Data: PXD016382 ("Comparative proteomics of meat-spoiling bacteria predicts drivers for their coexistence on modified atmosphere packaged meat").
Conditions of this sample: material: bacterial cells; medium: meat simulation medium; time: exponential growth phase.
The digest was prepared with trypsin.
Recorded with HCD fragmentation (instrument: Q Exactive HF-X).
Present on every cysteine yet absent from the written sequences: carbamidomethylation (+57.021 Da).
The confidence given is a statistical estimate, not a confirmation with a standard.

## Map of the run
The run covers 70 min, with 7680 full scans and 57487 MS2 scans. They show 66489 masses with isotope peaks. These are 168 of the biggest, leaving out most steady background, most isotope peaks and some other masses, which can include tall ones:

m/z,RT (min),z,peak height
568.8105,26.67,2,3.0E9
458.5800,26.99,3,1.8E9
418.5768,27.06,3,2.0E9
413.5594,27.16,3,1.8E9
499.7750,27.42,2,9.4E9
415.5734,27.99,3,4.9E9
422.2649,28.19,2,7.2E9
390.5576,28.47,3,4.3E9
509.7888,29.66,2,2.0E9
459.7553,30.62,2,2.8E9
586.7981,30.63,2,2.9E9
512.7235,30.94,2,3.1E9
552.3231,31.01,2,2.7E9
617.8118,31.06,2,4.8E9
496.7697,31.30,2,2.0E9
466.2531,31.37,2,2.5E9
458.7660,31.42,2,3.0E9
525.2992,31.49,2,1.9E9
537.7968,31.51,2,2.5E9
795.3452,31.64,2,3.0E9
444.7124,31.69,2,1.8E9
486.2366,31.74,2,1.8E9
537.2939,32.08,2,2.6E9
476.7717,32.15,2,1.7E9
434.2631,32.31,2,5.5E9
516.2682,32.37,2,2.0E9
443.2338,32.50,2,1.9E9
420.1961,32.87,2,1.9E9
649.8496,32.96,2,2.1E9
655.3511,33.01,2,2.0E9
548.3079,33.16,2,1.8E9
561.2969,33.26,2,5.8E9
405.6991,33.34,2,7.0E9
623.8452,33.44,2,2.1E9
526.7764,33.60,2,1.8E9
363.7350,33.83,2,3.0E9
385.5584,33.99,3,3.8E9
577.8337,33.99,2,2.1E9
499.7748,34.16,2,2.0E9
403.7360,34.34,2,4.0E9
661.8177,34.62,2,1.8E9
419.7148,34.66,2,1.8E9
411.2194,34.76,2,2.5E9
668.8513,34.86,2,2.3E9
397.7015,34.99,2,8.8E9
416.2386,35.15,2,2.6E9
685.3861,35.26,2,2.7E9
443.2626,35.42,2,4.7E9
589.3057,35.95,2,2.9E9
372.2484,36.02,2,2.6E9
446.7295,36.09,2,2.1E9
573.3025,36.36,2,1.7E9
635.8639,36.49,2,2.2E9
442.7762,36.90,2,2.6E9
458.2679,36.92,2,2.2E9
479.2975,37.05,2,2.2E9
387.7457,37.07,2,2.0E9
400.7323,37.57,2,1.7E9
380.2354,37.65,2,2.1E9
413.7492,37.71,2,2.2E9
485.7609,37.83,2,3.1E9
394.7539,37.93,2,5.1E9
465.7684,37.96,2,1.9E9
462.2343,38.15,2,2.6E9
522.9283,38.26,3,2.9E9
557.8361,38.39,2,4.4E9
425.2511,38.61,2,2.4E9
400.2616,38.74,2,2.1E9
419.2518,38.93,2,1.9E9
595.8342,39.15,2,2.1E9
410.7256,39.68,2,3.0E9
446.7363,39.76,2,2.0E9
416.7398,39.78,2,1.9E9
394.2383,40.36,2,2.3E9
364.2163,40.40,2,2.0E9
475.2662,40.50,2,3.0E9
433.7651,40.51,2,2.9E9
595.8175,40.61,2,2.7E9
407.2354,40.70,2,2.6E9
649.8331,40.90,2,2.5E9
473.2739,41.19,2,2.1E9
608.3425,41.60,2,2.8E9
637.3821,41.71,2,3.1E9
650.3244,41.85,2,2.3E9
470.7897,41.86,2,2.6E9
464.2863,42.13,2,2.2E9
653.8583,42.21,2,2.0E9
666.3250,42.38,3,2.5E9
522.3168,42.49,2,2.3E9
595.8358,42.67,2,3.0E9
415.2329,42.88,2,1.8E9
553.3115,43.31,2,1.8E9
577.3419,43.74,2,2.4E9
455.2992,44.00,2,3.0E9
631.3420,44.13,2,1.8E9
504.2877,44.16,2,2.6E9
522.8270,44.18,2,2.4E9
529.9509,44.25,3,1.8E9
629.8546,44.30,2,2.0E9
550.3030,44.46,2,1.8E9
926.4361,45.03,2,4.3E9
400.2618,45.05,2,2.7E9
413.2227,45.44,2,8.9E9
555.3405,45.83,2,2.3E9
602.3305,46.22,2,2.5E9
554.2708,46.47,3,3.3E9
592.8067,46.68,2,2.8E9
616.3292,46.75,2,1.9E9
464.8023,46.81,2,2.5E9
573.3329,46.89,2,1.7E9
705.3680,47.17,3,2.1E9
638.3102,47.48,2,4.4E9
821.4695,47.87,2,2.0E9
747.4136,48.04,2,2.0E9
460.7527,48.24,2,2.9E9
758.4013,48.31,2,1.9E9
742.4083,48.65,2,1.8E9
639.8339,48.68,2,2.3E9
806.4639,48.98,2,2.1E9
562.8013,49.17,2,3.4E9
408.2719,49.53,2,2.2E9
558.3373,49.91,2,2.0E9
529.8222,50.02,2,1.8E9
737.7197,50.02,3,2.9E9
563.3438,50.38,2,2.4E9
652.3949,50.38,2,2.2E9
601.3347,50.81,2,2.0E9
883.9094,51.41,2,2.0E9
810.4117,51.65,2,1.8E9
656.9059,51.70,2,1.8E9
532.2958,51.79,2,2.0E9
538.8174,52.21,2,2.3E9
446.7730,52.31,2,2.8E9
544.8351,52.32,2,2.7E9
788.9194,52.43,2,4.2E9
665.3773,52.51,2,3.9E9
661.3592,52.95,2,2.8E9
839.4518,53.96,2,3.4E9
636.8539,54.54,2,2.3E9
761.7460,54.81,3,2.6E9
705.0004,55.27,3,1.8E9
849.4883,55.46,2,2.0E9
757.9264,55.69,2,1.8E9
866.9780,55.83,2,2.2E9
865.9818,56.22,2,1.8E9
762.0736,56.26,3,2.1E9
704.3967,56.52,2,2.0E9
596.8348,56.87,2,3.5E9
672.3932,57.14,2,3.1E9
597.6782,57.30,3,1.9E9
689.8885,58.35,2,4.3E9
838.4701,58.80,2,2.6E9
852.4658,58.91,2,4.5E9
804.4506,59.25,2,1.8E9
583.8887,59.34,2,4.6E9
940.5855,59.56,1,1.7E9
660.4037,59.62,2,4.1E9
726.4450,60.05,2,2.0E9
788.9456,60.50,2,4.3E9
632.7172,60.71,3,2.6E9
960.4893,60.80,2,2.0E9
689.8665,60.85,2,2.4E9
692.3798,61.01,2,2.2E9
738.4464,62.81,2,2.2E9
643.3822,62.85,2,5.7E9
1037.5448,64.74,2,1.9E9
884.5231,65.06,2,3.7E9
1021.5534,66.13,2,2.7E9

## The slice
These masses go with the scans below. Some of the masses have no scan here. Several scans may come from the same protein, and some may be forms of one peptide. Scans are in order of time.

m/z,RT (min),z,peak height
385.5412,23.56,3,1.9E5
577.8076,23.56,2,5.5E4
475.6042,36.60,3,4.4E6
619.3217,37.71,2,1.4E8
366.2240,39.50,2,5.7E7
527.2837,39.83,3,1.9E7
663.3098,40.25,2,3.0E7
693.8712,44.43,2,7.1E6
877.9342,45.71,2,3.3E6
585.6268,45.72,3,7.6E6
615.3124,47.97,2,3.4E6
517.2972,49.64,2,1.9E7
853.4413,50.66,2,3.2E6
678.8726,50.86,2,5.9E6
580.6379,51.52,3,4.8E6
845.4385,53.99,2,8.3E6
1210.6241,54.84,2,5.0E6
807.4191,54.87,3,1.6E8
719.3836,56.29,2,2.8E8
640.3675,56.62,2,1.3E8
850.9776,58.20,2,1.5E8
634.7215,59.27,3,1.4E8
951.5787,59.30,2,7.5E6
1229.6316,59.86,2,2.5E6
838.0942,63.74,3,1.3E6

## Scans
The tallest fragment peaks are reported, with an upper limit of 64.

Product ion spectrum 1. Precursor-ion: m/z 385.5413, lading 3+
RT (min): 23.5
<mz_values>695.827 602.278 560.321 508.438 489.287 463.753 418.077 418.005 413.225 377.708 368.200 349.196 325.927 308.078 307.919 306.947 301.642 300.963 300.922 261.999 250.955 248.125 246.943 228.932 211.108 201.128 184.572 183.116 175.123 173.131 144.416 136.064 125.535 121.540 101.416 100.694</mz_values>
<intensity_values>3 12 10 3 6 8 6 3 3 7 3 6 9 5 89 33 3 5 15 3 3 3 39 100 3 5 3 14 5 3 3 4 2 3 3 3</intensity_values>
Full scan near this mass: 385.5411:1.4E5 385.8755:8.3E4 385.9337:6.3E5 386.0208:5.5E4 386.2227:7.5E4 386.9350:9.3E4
Ions assigned: 175.123 = y1 | 489.287 = y5 | 560.321 = y6 | 349.196 = y7^2+ | 377.708 = y8^2+ | 413.225 = y9^2+ | 463.753 = y10^2+ | 211.108 = b2-H2O | 201.128 = a2
Possible identities:
1. EVTAGHAASVGR | fairly confident

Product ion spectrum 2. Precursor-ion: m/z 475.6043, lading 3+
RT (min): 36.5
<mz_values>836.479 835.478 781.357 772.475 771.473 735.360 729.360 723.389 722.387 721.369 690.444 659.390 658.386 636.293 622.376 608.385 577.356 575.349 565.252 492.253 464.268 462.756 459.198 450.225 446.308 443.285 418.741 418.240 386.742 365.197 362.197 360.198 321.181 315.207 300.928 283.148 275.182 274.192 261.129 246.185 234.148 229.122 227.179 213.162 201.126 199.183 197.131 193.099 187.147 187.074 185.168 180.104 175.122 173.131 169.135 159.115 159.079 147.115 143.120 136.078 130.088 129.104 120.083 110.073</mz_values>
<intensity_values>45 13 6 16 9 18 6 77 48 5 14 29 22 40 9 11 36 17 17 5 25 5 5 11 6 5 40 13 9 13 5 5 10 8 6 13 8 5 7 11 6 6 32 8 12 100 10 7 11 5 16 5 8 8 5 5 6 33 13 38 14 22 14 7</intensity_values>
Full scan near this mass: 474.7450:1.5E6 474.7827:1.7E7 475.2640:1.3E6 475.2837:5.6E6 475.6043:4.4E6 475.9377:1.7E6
Ions assigned: 147.115 = y1 | 234.148 = y2 | 321.181 = y3 | 450.225 = y4 | 565.252 = y5 | 636.293 = y6 | 735.360 = y7 | 365.197 = b3 | 464.268 = b4 | 577.356 = b5 | 690.444 = b6 | 129.104 = y1-H2O | 130.088 = y1-NH3 | 772.475 = b7-NH3 | 386.742 = b7-NH3^2+ | 110.073 = imm H
Possible identities:
1. INHVIIVADESSK | confident

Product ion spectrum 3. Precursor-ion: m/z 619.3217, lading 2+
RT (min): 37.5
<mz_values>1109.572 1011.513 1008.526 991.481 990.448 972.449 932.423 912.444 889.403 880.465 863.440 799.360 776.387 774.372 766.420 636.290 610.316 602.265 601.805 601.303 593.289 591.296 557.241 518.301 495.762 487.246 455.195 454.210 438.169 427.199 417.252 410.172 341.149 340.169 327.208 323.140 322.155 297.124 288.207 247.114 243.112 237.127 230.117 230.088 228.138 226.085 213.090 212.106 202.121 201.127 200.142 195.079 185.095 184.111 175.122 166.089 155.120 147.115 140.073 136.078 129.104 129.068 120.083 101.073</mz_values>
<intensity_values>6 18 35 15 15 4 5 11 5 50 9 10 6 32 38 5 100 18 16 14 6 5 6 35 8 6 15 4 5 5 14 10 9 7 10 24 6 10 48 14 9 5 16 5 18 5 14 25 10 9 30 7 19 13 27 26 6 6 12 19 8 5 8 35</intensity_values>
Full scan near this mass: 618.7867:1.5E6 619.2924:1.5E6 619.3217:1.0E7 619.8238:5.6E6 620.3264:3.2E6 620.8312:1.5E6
Ions assigned: 175.122 = y1 | 288.207 = y2 | 417.252 = y3 | 518.301 = y4 | 766.420 = y6 | 880.465 = y7 | 1008.526 = y8 | 1109.572 = y9 | 230.117 = b2 | 863.440 = y7-NH3 | 495.762 = y8-H2O^2+ | 212.106 = b2-H2O | 213.090 = b2-NH3 | 340.169 = b3-H2O | 341.149 = b3-NH3 | 454.210 = b4-H2O | 455.195 = b4-NH3 | 602.265 = b5-NH3 | 932.423 = b8-H2O | 101.073 = a1 | 202.121 = a2 | 610.316 = prec-H2O^2+ | 243.112 = int. QN | 120.083 = imm F
Possible identities:
1. QTQNFTTEIR | confident

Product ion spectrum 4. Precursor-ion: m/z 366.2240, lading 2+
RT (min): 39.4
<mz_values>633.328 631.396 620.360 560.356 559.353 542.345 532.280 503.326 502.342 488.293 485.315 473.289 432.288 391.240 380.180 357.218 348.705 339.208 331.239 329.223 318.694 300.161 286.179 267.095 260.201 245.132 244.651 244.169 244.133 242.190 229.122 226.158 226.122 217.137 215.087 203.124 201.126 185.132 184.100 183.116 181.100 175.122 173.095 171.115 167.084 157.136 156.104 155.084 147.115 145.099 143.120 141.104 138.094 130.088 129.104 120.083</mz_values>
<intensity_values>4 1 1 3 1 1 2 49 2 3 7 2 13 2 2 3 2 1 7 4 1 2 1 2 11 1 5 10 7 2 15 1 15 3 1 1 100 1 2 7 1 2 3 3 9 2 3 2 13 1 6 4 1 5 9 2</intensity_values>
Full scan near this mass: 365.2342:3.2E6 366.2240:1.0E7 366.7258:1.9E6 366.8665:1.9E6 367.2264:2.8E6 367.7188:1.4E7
Ions assigned: 147.115 = y1 | 260.201 = y2 | 331.239 = y3 | 432.288 = y4 | 503.326 = y5 | 229.122 = b2 | 300.161 = b3 | 129.104 = y1-H2O | 130.088 = y1-NH3 | 242.190 = y2-H2O | 485.315 = y5-H2O | 201.126 = a2 | 357.218 = prec-H2O^2+ | 145.099 = int. AT-CO | 155.084 = int. AT-H2O | 157.136 = int. LA-CO | 173.095 = int. AT | 185.132 = int. LA | 226.122 = int. ATA-H2O | 244.133 = int. ATA | 286.179 = int. LAT
Possible identities:
1. DLATALK | leaning

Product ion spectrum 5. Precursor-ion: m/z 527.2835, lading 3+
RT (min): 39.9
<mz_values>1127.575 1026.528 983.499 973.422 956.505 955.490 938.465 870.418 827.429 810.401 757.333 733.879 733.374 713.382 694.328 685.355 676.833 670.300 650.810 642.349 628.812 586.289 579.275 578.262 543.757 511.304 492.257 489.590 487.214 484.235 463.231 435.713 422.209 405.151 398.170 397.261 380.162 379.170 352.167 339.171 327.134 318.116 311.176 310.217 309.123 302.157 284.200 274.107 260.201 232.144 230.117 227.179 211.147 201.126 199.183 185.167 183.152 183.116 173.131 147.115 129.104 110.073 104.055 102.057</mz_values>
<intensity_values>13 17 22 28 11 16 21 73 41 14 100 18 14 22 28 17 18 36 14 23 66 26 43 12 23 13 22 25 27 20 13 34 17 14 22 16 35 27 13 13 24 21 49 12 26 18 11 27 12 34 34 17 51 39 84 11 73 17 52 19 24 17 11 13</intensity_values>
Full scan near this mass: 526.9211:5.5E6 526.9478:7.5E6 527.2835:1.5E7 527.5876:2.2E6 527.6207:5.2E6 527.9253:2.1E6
Ions assigned: 463.231 = y4 | 578.262 = y5 | 973.422 = y9 | 487.214 = y9^2+ | 543.757 = y10^2+ | 579.275 = y11^2+ | 628.812 = y12^2+ | 685.355 = y13^2+ | 733.879 = y14^2+ | 489.590 = y14^3+ | 211.147 = b2 | 183.152 = a2 | 284.200 = int. IVA | 310.217 = int. PIV | 110.073 = imm H
Possible identities:
1. IPIVAISGNHDSSNR | confident

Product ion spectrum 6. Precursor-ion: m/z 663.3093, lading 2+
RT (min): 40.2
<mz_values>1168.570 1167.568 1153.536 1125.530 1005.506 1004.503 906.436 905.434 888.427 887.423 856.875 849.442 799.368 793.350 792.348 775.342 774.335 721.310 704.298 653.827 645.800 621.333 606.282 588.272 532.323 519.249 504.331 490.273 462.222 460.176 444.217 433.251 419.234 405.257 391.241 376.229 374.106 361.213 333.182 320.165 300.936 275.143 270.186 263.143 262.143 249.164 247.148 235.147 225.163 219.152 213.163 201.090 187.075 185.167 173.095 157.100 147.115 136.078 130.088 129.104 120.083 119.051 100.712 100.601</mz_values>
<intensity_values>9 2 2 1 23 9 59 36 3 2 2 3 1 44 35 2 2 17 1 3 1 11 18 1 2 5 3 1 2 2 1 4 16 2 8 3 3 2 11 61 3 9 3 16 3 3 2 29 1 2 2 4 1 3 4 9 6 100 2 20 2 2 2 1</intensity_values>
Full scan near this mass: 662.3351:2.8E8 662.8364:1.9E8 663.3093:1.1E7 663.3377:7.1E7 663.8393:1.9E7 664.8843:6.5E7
Ions assigned: 147.115 = y1 | 262.143 = y2 | 361.213 = y3 | 621.333 = y5 | 849.442 = y7 | 1125.530 = y9 | 201.090 = b2 | 129.104 = y1-H2O | 130.088 = y1-NH3 | 173.095 = a2 | 136.078 = imm Y
Possible identities:
1. AEEM(ox)DLPYVDK | confident
Likely also present: GVYVLADSGEGEK (2+), giving 157.100 = b2 | 320.165 = b3 | 333.182 = y3 | 419.234 = b4 | 519.249 = y5 | 532.323 = b5 | 606.282 = y6 | 721.310 = y7 | 792.348 = y8 | 905.434 = y9 | 1004.503 = y10 | 1167.568 = y11

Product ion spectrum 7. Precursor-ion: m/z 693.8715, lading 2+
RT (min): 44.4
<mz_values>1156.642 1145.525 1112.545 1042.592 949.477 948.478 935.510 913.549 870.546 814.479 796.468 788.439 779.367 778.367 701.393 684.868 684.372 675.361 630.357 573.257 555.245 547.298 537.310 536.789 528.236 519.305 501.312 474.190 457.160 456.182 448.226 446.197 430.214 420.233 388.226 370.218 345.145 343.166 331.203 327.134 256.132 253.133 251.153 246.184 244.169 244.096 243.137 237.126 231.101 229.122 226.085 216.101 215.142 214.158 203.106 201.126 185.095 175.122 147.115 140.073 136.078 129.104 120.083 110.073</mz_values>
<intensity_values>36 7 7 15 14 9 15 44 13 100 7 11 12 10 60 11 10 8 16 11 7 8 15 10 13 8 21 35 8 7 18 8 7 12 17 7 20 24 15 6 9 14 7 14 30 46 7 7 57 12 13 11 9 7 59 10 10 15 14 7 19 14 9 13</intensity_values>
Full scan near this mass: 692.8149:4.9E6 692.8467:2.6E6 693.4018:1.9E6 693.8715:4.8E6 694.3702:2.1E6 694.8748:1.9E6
Ions assigned: 147.115 = y1 | 244.169 = y2 | 331.203 = y3 | 388.226 = y4 | 501.312 = y5 | 630.357 = y6 | 701.393 = y7 | 814.479 = y8 | 913.549 = y9 | 1042.592 = y10 | 1156.642 = y11 | 231.101 = b2 | 345.145 = b3 | 474.190 = b4 | 573.257 = b5 | 129.104 = y1-H2O | 370.218 = y4-H2O | 684.372 = y7-NH3 | 796.468 = y8-H2O | 327.134 = b3-H2O | 456.182 = b4-H2O | 457.160 = b4-NH3 | 555.245 = b5-H2O | 203.106 = a2 | 446.197 = a4 | 684.868 = prec-H2O^2+ | 185.095 = int. SP | 201.126 = int. EV-CO | 215.142 = int. EI-CO | 216.101 = int. EN-CO | 226.085 = int. EN-H2O | 229.122 = int. EV | 243.137 = int. EI | 244.096 = int. EN | 343.166 = int. NEV
Possible identities:
1. TENEVIAEIGSPK | confident

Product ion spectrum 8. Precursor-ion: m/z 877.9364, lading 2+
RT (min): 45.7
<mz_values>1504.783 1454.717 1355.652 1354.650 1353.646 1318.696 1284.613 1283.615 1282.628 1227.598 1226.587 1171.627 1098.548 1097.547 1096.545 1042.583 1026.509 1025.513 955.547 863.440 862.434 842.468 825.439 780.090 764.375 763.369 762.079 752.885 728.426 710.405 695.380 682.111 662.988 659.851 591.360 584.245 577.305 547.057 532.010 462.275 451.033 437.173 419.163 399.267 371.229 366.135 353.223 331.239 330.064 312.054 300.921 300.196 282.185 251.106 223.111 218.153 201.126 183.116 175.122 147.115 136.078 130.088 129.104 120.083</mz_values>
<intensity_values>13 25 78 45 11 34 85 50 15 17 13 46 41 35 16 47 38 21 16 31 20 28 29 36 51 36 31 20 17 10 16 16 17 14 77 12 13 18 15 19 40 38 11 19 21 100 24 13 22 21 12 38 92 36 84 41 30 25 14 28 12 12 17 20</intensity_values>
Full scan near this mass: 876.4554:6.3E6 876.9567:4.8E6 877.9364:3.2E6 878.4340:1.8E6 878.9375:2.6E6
Ions assigned: 147.115 = y1 | 218.153 = y2 | 331.239 = y3 | 591.360 = y5 | 728.426 = y6 | 842.468 = y7 | 955.547 = y8 | 1042.583 = y9 | 1171.627 = y10 | 1318.696 = y11 | 659.851 = y11^2+ | 752.885 = y13^2+ | 251.106 = b2 | 366.135 = b3 | 437.173 = b4 | 584.245 = b5 | 129.104 = y1-H2O | 130.088 = y1-NH3 | 201.126 = y2-NH3 | 825.439 = y7-NH3 | 419.163 = b4-H2O | 223.111 = a2 | 120.083 = imm F | 136.078 = imm Y
Possible identities:
1. SYDAFESINHPYIAK | confident
Likely also present: VTVVAGEAYVGEDSSIR (2+), giving 175.122 = y1 | 300.196 = b3 | 399.267 = b4 | 462.275 = y4 | 577.305 = y5 | 763.369 = y7 | 862.434 = y8 | 1096.545 = y10 | 1353.646 = y13

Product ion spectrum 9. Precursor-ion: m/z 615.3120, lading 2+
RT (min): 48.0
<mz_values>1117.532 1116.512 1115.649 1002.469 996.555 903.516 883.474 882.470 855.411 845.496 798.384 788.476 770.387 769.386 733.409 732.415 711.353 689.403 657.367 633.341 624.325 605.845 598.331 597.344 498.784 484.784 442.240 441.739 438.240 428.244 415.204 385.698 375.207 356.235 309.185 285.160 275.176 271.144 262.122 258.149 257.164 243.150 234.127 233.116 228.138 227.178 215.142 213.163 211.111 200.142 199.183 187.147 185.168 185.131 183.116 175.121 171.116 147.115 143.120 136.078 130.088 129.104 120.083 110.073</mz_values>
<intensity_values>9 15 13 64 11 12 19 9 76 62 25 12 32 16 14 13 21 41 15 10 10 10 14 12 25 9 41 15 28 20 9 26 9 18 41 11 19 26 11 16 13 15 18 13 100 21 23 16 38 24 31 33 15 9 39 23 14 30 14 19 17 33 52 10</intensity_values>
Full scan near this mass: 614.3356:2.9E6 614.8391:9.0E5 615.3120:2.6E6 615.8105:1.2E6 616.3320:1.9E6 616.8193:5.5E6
Ions assigned: 147.115 = y1 | 275.176 = y2 | 438.240 = y3 | 624.325 = y4 | 711.353 = y5 | 798.384 = y6 | 855.411 = y7 | 1002.469 = y8 | 1116.512 = y9 | 228.138 = b2 | 375.207 = b3 | 129.104 = y1-H2O | 130.088 = y1-NH3 | 257.164 = y2-H2O | 258.149 = y2-NH3 | 211.111 = b2-NH3 | 415.204 = b4-NH3 | 200.142 = a2 | 120.083 = imm F | 136.078 = imm Y
Possible identities:
1. LNFGSSWYQK | confident
Likely also present: IGGGVGVSLSNLR (2+), giving 171.116 = b2 | 175.121 = y1 | 285.160 = b4 | 689.403 = y6 | 788.476 = y7 | 845.496 = y8

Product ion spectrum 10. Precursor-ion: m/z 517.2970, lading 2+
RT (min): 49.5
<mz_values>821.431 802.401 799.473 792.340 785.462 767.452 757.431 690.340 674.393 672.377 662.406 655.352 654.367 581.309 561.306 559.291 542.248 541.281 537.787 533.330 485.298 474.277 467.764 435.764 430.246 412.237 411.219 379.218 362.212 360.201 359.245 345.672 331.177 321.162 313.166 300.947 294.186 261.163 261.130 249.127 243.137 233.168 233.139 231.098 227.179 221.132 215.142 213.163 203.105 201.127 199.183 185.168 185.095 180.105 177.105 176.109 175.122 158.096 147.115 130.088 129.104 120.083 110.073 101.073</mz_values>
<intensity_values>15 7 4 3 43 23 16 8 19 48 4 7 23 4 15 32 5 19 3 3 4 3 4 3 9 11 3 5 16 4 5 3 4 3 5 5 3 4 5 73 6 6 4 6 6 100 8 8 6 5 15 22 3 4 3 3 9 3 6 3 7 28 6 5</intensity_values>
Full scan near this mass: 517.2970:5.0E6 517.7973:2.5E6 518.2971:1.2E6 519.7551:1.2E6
Ions assigned: 175.122 = y1 | 359.245 = y3 | 474.277 = y4 | 561.306 = y5 | 674.393 = y6 | 821.431 = y7 | 411.219 = y7^2+ | 467.764 = y8^2+ | 213.163 = b2 | 360.201 = b3 | 158.096 = y1-NH3 | 757.431 = y7-CH4SO | 379.218 = y7-CH4SO^2+ | 435.764 = y8-CH4SO^2+ | 185.168 = a2 | 485.298 = prec-CH4SO^2+
Possible identities:
1. VLM(ox)LSDLAR | fairly confident

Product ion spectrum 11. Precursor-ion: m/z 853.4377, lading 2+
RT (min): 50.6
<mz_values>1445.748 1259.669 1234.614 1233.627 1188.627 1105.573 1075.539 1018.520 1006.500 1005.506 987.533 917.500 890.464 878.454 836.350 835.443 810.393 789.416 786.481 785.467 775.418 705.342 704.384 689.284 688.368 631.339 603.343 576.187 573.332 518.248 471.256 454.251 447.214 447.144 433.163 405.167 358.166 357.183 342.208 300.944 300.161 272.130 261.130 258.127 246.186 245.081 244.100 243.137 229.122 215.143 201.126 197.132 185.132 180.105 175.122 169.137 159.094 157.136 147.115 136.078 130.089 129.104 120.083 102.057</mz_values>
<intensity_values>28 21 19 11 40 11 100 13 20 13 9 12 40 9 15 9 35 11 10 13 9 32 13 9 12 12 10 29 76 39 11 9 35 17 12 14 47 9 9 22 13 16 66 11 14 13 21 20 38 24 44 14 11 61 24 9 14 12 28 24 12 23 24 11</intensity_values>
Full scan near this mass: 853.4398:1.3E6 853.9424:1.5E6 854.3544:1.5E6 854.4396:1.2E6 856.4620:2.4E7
Ions assigned: 147.115 = y1 | 246.186 = y2 | 573.332 = y5 | 789.416 = y7 | 890.464 = y8 | 1075.539 = y10 | 1188.627 = y11 | 1259.669 = y12 | 1445.748 = y13 | 261.130 = b2 | 447.214 = b3 | 518.248 = b4 | 631.339 = b5 | 688.368 = b6 | 1018.520 = b9 | 129.104 = y1-H2O | 130.089 = y1-NH3 | 197.132 = b2-CH4SO | 454.251 = b4-CH4SO | 603.343 = a5 | 405.167 = int. M(ox)WA | 102.057 = imm E | 159.094 = imm W
Possible identities:
1. LM(ox)WALGQTTDPTEVK | confident

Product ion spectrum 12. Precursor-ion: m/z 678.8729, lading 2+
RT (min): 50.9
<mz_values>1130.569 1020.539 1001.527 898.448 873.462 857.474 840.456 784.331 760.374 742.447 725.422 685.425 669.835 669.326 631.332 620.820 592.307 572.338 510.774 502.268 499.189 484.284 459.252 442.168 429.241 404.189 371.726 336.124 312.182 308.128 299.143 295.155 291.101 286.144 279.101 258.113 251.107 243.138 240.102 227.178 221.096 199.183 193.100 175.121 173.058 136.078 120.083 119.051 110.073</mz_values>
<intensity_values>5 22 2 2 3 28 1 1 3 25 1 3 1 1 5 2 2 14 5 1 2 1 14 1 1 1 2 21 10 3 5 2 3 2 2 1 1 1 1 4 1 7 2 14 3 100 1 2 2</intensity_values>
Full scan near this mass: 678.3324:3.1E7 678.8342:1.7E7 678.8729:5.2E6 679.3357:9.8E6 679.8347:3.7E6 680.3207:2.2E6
Ions assigned: 175.121 = y1 | 631.332 = y5 | 760.374 = y6 | 873.462 = y7 | 1001.527 = y8 | 1130.569 = y9 | 227.178 = b2 | 484.284 = b4 | 199.183 = a2
Possible identities:
1. IIEQIEPLMDR | fairly confident
Likely also present: DGYYDGLLFHR (2+), giving 173.058 = b2 | 312.182 = y2 | 336.124 = b3 | 459.252 = y3 | 499.189 = b4 | 572.338 = y4 | 685.425 = y5 | 742.447 = y6 | 784.331 = b7 | 857.474 = y7 | 1020.539 = y8

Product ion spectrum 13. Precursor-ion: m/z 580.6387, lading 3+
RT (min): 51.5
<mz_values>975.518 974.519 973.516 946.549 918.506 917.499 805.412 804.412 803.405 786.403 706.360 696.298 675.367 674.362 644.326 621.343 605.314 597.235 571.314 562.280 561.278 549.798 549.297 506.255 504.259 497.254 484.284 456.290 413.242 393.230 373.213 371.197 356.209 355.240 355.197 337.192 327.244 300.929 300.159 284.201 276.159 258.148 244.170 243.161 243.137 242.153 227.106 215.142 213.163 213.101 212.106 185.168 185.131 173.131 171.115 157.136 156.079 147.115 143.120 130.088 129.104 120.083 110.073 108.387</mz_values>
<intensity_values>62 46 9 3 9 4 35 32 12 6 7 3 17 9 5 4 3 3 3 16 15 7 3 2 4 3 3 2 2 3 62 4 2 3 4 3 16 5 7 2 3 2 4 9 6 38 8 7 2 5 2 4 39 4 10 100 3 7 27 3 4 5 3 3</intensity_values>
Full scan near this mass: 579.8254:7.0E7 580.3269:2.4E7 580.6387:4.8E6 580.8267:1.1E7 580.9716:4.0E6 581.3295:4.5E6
Ions assigned: 156.079 = y1 | 213.101 = y2 | 497.254 = y5 | 644.326 = y6 | 393.230 = b4 | 621.343 = b6 | 110.073 = imm H | 120.083 = imm F
Possible identities:
1. HGVVLDSSTSIFNGIGH | tentative
2. GIEAATKAYQMALDEK via the M+1 peak | doubtful
More than one peptide fits the precursor and some of the fragments.

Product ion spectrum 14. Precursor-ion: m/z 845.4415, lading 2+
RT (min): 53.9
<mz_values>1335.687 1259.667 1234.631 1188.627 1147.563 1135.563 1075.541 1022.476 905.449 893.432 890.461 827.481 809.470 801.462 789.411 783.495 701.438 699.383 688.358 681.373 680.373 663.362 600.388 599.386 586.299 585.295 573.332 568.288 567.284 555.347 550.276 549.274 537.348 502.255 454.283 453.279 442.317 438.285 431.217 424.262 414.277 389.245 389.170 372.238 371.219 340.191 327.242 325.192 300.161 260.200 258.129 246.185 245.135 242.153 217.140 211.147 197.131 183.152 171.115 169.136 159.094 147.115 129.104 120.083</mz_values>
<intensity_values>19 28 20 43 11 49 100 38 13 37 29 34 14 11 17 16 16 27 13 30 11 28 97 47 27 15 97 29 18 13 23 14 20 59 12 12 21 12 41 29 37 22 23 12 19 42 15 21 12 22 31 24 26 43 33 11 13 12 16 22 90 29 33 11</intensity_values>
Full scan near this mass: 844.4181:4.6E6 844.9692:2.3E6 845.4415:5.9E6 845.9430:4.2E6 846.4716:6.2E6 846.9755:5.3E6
Against scan 11, the neutral mass is about 15.99 Da lighter. Shared peaks include that scan's y1, y2, y5, y7, y8, y10, y11 and y12. Moved by the same mass: scan 11's b2 to 245.135, b3 to 431.217, b4 to 502.255.
Ions assigned: 147.115 = y1 | 246.185 = y2 | 573.332 = y5 | 688.358 = y6 | 789.411 = y7 | 890.461 = y8 | 1075.541 = y10 | 1188.627 = y11 | 1259.667 = y12 | 245.135 = b2 | 431.217 = b3 | 502.255 = b4 | 129.104 = y1-H2O | 586.299 = y11-NH3^2+ | 217.140 = a2 | 242.153 = int. ALG | 389.170 = int. MWA | 159.094 = imm W
Possible identities:
1. LMWALGQTTDPTEVK | confident

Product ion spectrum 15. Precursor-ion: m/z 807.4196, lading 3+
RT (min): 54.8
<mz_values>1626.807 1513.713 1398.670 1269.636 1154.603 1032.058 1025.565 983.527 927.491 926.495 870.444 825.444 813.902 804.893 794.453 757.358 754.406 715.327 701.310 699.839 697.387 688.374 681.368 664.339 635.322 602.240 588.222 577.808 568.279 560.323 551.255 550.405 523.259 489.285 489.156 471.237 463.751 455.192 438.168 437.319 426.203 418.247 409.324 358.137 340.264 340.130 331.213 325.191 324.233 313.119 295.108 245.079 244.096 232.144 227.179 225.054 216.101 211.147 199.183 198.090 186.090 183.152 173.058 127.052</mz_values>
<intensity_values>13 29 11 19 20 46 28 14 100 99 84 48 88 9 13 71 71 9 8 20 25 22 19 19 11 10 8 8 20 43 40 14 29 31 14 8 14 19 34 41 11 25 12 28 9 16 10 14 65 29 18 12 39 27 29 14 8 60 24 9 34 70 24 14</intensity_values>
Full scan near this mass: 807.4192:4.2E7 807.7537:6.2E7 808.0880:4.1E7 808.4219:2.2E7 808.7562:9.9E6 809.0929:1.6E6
Relative to scan 1, the neutral mass is about 1265.63 Da heavier. The peaks in common include scan 1's y5, y6 and y10^2+.
Ions assigned: 232.144 = y2 | 331.213 = y3 | 418.247 = y4 | 489.285 = y5 | 560.323 = y6 | 697.387 = y7 | 754.406 = y8 | 825.444 = y9 | 926.495 = y10 | 463.751 = y10^2+ | 1025.565 = y11 | 1154.603 = y12 | 577.808 = y12^2+ | 1269.636 = y13 | 635.322 = y13^2+ | 1398.670 = y14 | 699.839 = y14^2+ | 1513.713 = y15 | 757.358 = y15^2+ | 1626.807 = y16 | 813.902 = y16^2+ | 870.444 = y17^2+ | 983.527 = y19^2+ | 1032.058 = y20^2+ | 173.058 = b2 | 244.096 = b3 | 358.137 = b4 | 455.192 = b5 | 568.279 = b6 | 681.368 = b7 | 794.453 = b8 | 804.893 = y16-H2O^2+ | 340.130 = b4-H2O | 438.168 = b5-NH3 | 551.255 = b6-NH3 | 664.339 = b7-NH3 | 216.101 = a3 | 183.152 = int. PI-CO | 186.090 = int. AN | 199.183 = int. IL-CO | 211.147 = int. PI | 227.179 = int. IL | 245.079 = int. DE | 324.233 = int. PIL | 325.191 = int. NPI | 340.264 = int. ILL | 437.319 = int. PILL | 489.156 = int. DEDE | 550.405 = int. PILLI | 927.491 = y10 M+1
Possible identities:
1. GDANPILLIDEDEVTAGHAASVGR | confident

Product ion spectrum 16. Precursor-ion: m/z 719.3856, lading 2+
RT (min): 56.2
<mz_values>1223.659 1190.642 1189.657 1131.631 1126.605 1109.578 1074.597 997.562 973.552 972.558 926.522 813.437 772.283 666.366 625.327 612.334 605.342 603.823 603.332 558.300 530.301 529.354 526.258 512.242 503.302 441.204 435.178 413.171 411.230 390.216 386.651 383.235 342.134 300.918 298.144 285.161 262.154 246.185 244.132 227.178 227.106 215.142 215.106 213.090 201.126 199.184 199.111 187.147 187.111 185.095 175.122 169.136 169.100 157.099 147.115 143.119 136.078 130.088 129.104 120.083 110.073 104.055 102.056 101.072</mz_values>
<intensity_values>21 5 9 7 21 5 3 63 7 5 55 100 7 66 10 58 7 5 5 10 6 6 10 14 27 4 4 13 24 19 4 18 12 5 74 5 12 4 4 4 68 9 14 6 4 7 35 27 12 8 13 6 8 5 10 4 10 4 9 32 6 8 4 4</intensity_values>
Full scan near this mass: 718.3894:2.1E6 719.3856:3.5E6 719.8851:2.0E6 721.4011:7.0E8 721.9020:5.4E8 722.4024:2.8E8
Ions assigned: 175.122 = y1 | 262.154 = y2 | 390.216 = y3 | 503.302 = y4 | 666.366 = y5 | 813.437 = y6 | 926.522 = y7 | 997.562 = y8 | 1126.605 = y9 | 1223.659 = y10 | 612.334 = y10^2+ | 215.106 = b2 | 441.204 = b4 | 512.242 = b5 | 625.327 = b6 | 1109.578 = y9-NH3 | 603.332 = y10-H2O^2+ | 603.823 = y10-NH3^2+ | 187.111 = a2 | 185.095 = int. DP-CO | 199.111 = int. PE-CO | 213.090 = int. DP | 227.106 = int. PE | 298.144 = int. PEA | 342.134 = int. DPE | 411.230 = int. PEAL | 413.171 = int. DPEA | 558.300 = int. PEALF | 101.072 = imm Q | 102.056 = imm E | 120.083 = imm F | 136.078 = imm Y
Possible identities:
1. VDPEALFYLQSR | confident

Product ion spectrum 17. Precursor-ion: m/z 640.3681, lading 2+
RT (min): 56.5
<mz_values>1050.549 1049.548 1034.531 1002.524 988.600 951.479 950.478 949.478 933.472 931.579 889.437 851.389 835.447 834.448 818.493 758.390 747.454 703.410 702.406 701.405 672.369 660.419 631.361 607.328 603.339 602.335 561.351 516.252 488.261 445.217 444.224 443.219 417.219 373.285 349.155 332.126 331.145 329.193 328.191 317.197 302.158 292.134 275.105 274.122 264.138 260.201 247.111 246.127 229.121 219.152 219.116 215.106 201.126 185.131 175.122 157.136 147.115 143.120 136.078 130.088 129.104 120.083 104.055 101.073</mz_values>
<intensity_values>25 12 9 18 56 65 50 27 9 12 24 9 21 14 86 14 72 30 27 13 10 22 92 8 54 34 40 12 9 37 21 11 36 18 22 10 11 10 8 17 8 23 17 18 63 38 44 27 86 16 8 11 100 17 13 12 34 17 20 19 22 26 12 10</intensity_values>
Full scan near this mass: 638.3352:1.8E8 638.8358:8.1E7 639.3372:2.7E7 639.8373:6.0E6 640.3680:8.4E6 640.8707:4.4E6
Ions assigned: 147.115 = y1 | 260.201 = y2 | 373.285 = y3 | 561.351 = y5 | 660.419 = y6 | 747.454 = y7 | 818.493 = y8 | 931.579 = y9 | 988.600 = y10 | 292.134 = b2 | 349.155 = b3 | 129.104 = y1-H2O | 130.088 = y1-NH3 | 274.122 = b2-H2O | 275.105 = b2-NH3 | 331.145 = b3-H2O | 332.126 = b3-NH3 | 445.217 = b4-NH3 | 516.252 = b5-NH3 | 758.390 = b8-H2O | 889.437 = b9-H2O | 1002.524 = b10-H2O | 101.073 = a1 | 264.138 = a2 | 631.361 = prec-H2O^2+ | 157.136 = int. LA-CO | 185.131 = int. LA | 302.158 = int. GMI | 104.055 = imm M | 136.078 = imm Y
Possible identities:
1. QYGLASVGMILK | confident

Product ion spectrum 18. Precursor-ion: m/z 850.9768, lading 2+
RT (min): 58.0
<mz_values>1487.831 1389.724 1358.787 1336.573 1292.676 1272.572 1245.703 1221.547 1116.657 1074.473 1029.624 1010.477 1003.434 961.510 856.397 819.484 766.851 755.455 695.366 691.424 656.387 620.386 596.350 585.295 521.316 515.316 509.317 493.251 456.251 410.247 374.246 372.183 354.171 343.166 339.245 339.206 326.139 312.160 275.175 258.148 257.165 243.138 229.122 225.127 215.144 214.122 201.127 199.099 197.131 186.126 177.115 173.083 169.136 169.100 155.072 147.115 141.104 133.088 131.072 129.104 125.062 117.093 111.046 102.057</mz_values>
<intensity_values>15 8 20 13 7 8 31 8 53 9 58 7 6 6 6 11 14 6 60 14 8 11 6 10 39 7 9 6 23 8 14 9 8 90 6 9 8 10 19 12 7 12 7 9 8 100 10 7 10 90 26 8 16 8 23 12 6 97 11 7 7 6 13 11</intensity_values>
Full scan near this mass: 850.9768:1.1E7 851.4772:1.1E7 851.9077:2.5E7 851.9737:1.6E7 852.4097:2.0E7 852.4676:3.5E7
Ions assigned: 147.115 = y1 | 275.175 = y2 | 374.246 = y3 | 521.316 = y4 | 620.386 = y5 | 691.424 = y6 | 819.484 = y7 | 410.247 = y7^2+ | 1029.624 = y9 | 515.316 = y9^2+ | 1116.657 = y10 | 1245.703 = y11 | 1358.787 = y12 | 1487.831 = y13 | 214.122 = b2 | 343.166 = b3 | 456.251 = b4 | 585.295 = b5 | 129.104 = y1-H2O | 257.165 = y2-H2O | 258.148 = y2-NH3 | 326.139 = b3-NH3 | 186.126 = a2 | 201.127 = int. VE-CO | 215.144 = int. EL-CO | 225.127 = int. EL-H2O | 229.122 = int. VE | 243.138 = int. EL | 339.206 = int. PIQ | 354.171 = int. ELE-H2O | 372.183 = int. ELE | 509.317 = int. PIQAV | 656.387 = int. PIQAVF | 102.057 = imm E
Possible identities:
1. NVELESPIQAVFVQK | confident
Likely also present: LGPVDFAM(ox)YAESMGAK (2+), giving 493.251 = y5 | 856.397 = y8 | 1003.434 = y9 | 1010.477 = b9 | 1074.473 = y10 | 1221.547 = y11 | 1336.573 = y12

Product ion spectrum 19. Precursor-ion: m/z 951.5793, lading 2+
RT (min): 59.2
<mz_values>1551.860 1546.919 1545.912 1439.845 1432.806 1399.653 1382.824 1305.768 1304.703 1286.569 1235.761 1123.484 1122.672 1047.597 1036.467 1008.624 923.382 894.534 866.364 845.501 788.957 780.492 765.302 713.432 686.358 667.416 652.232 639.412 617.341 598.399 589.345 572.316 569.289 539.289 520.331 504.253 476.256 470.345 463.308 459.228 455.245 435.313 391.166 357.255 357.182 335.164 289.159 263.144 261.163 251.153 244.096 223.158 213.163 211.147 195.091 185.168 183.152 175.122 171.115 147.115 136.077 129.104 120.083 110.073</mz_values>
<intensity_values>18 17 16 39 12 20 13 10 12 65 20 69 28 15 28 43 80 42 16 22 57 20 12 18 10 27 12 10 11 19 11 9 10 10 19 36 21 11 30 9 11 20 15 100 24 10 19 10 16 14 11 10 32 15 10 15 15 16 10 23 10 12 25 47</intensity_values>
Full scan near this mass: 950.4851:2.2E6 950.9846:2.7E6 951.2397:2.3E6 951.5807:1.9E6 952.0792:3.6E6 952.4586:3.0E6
Ions assigned: 147.115 = y1 | 357.255 = y3 | 470.345 = y4 | 598.399 = y5 | 713.432 = y6 | 1008.624 = y9 | 1122.672 = y10 | 1235.761 = y11 | 1382.824 = y12 | 1439.845 = y13 | 788.957 = y14^2+ | 845.501 = y15^2+ | 213.163 = b2 | 463.308 = b4 | 520.331 = b5 | 780.492 = b7 | 894.534 = b8 | 1432.806 = b13 | 1545.912 = b14 | 129.104 = y1-H2O | 185.168 = a2 | 435.313 = a4 | 183.152 = int. LP-CO | 195.091 = int. HG | 211.147 = int. LP | 223.158 = int. IH-CO | 244.096 = int. DQ | 251.153 = int. IH | 261.163 = int. FL | 357.182 = int. DQL | 455.245 = int. IHGF | 539.289 = int. PVVDQ | 110.073 = imm H | 120.083 = imm F | 1546.919 = b14 M+1
Possible identities:
1. LVIHGFLNPVVDQLPIK | confident

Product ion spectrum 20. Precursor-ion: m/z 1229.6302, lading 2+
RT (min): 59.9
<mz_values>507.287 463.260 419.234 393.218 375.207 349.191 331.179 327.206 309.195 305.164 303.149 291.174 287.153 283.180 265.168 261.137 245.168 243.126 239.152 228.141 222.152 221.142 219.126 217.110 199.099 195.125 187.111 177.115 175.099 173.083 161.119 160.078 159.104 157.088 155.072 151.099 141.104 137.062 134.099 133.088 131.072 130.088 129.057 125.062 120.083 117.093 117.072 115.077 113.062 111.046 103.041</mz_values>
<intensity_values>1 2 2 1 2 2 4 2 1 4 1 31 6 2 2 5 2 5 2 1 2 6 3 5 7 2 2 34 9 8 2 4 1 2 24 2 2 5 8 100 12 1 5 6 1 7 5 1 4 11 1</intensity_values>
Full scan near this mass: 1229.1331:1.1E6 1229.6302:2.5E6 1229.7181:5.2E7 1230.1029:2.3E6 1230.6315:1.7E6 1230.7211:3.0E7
Ions assigned: none made
Possible identities:
1. DN(deam)ATVTYGAVDTLGVNVTTYLNR | doubtful
2. DNATVTYGAVDTLGVN(deam)VTTYLNR | doubtful
3. DNATVTYGAVDTLGVNVTTYLNR via the M+1 peak | doubtful
4. DNATVTYGAVDTLGVNVTTYLN(deam)R | doubtful
The extra dalton could be deamidation or an isotope peak.

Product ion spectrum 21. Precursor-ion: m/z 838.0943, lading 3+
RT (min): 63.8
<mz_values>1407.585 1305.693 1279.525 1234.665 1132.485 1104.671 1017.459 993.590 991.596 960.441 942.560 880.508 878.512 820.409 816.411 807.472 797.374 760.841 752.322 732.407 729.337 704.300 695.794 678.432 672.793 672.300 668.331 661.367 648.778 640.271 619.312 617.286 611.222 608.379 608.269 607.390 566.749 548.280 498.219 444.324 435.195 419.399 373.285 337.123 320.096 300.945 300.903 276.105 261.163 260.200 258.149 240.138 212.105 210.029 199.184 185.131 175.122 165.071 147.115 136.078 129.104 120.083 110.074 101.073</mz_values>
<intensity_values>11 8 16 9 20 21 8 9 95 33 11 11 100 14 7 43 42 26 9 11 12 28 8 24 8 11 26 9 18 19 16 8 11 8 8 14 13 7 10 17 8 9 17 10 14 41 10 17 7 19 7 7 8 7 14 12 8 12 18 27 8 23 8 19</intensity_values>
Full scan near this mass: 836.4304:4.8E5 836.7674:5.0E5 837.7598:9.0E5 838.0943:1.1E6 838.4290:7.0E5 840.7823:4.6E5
Ions assigned: 147.115 = y1 | 260.200 = y2 | 373.285 = y3 | 444.324 = y4 | 607.390 = y5 | 498.219 = b4 | 668.331 = b6 | 797.374 = b7 | 960.441 = b8 | 1017.459 = b9 | 1132.485 = b10 | 566.749 = b10^2+ | 129.104 = y1-H2O | 101.073 = imm Q | 110.074 = imm H | 136.078 = imm Y
Possible identities:
1. M(ox)VHNGIEYGDMQLIAESYALLK via the M+1 peak | fairly confident
2. MVH(ox)NGIEYGDMQLIAESYALLK via the M+1 peak | doubtful
The site of the modification is ambiguous.

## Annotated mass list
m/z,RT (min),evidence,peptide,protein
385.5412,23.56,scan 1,EVTAGHAASVGR,sufD
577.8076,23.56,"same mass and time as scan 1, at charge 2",EVTAGHAASVGR,sufD
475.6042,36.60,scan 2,INHVIIVADESSK,sufD
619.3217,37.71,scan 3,QTQNFTTEIR,sufD
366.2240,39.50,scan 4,DLATALK (uncertain),"sufD, if the peptide is right"
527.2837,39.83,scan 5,IPIVAISGNHDSSNR,sbcD
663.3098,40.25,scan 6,AEEM(ox)DLPYVDK,sufD
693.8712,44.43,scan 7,TENEVIAEIGSPK,DUF1700 domain-containing protein (A0A1D2JQZ5)
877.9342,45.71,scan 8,SYDAFESINHPYIAK,ansA
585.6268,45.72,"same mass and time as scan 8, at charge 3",SYDAFESINHPYIAK,ansA
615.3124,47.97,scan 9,LNFGSSWYQK,sbcD
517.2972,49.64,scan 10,VLM(ox)LSDLAR,sufD
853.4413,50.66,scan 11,LM(ox)WALGQTTDPTEVK,ansA
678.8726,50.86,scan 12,IIEQIEPLMDR,sbcD
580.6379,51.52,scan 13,HGVVLDSSTSIFNGIGH (only a guess),"sufD, if the peptide is right"
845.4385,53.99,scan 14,LMWALGQTTDPTEVK,ansA
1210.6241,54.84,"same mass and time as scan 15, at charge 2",GDANPILLIDEDEVTAGHAASVGR,sufD
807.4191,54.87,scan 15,GDANPILLIDEDEVTAGHAASVGR,sufD
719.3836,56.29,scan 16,VDPEALFYLQSR,sufD
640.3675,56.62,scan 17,QYGLASVGMILK,sufD
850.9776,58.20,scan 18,NVELESPIQAVFVQK,sufD
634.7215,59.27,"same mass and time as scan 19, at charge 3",LVIHGFLNPVVDQLPIK,sufD
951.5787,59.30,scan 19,LVIHGFLNPVVDQLPIK,sufD
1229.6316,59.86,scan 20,DN(deam)ATVTYGAVDTLGVNVTTYLNR (only a guess),"sufD, if the peptide is right"
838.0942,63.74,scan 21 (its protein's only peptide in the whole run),M(ox)VHNGIEYGDMQLIAESYALLK via the M+1 peak (site uncertain),gndA (rests on one peptide)

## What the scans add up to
- Scans 1, 2, 3, 6, 10, 15, 16, 17, 18 and 19: 10 peptides of Fe-S cluster assembly protein SufD (sufD, A0A1D2LDN5). These scans cover residues 38-48, 164-178, 185-197, 296-317, 350-394 and 404-420 of its 436 residues. Scans 4, 13 and 20 may belong here too.
- Scans 5, 9 and 12: 3 peptides of Nuclease SbcCD subunit D (sbcD, A0A2X0QUS5). These scans cover residues 76-100 and 153-163 of its 383 residues.
- Scans 8, 11 and 14: 2 peptides of asparaginase (ansA, A0A1D2KG74). These scans cover residues 165-179 and 305-319 of its 340 residues.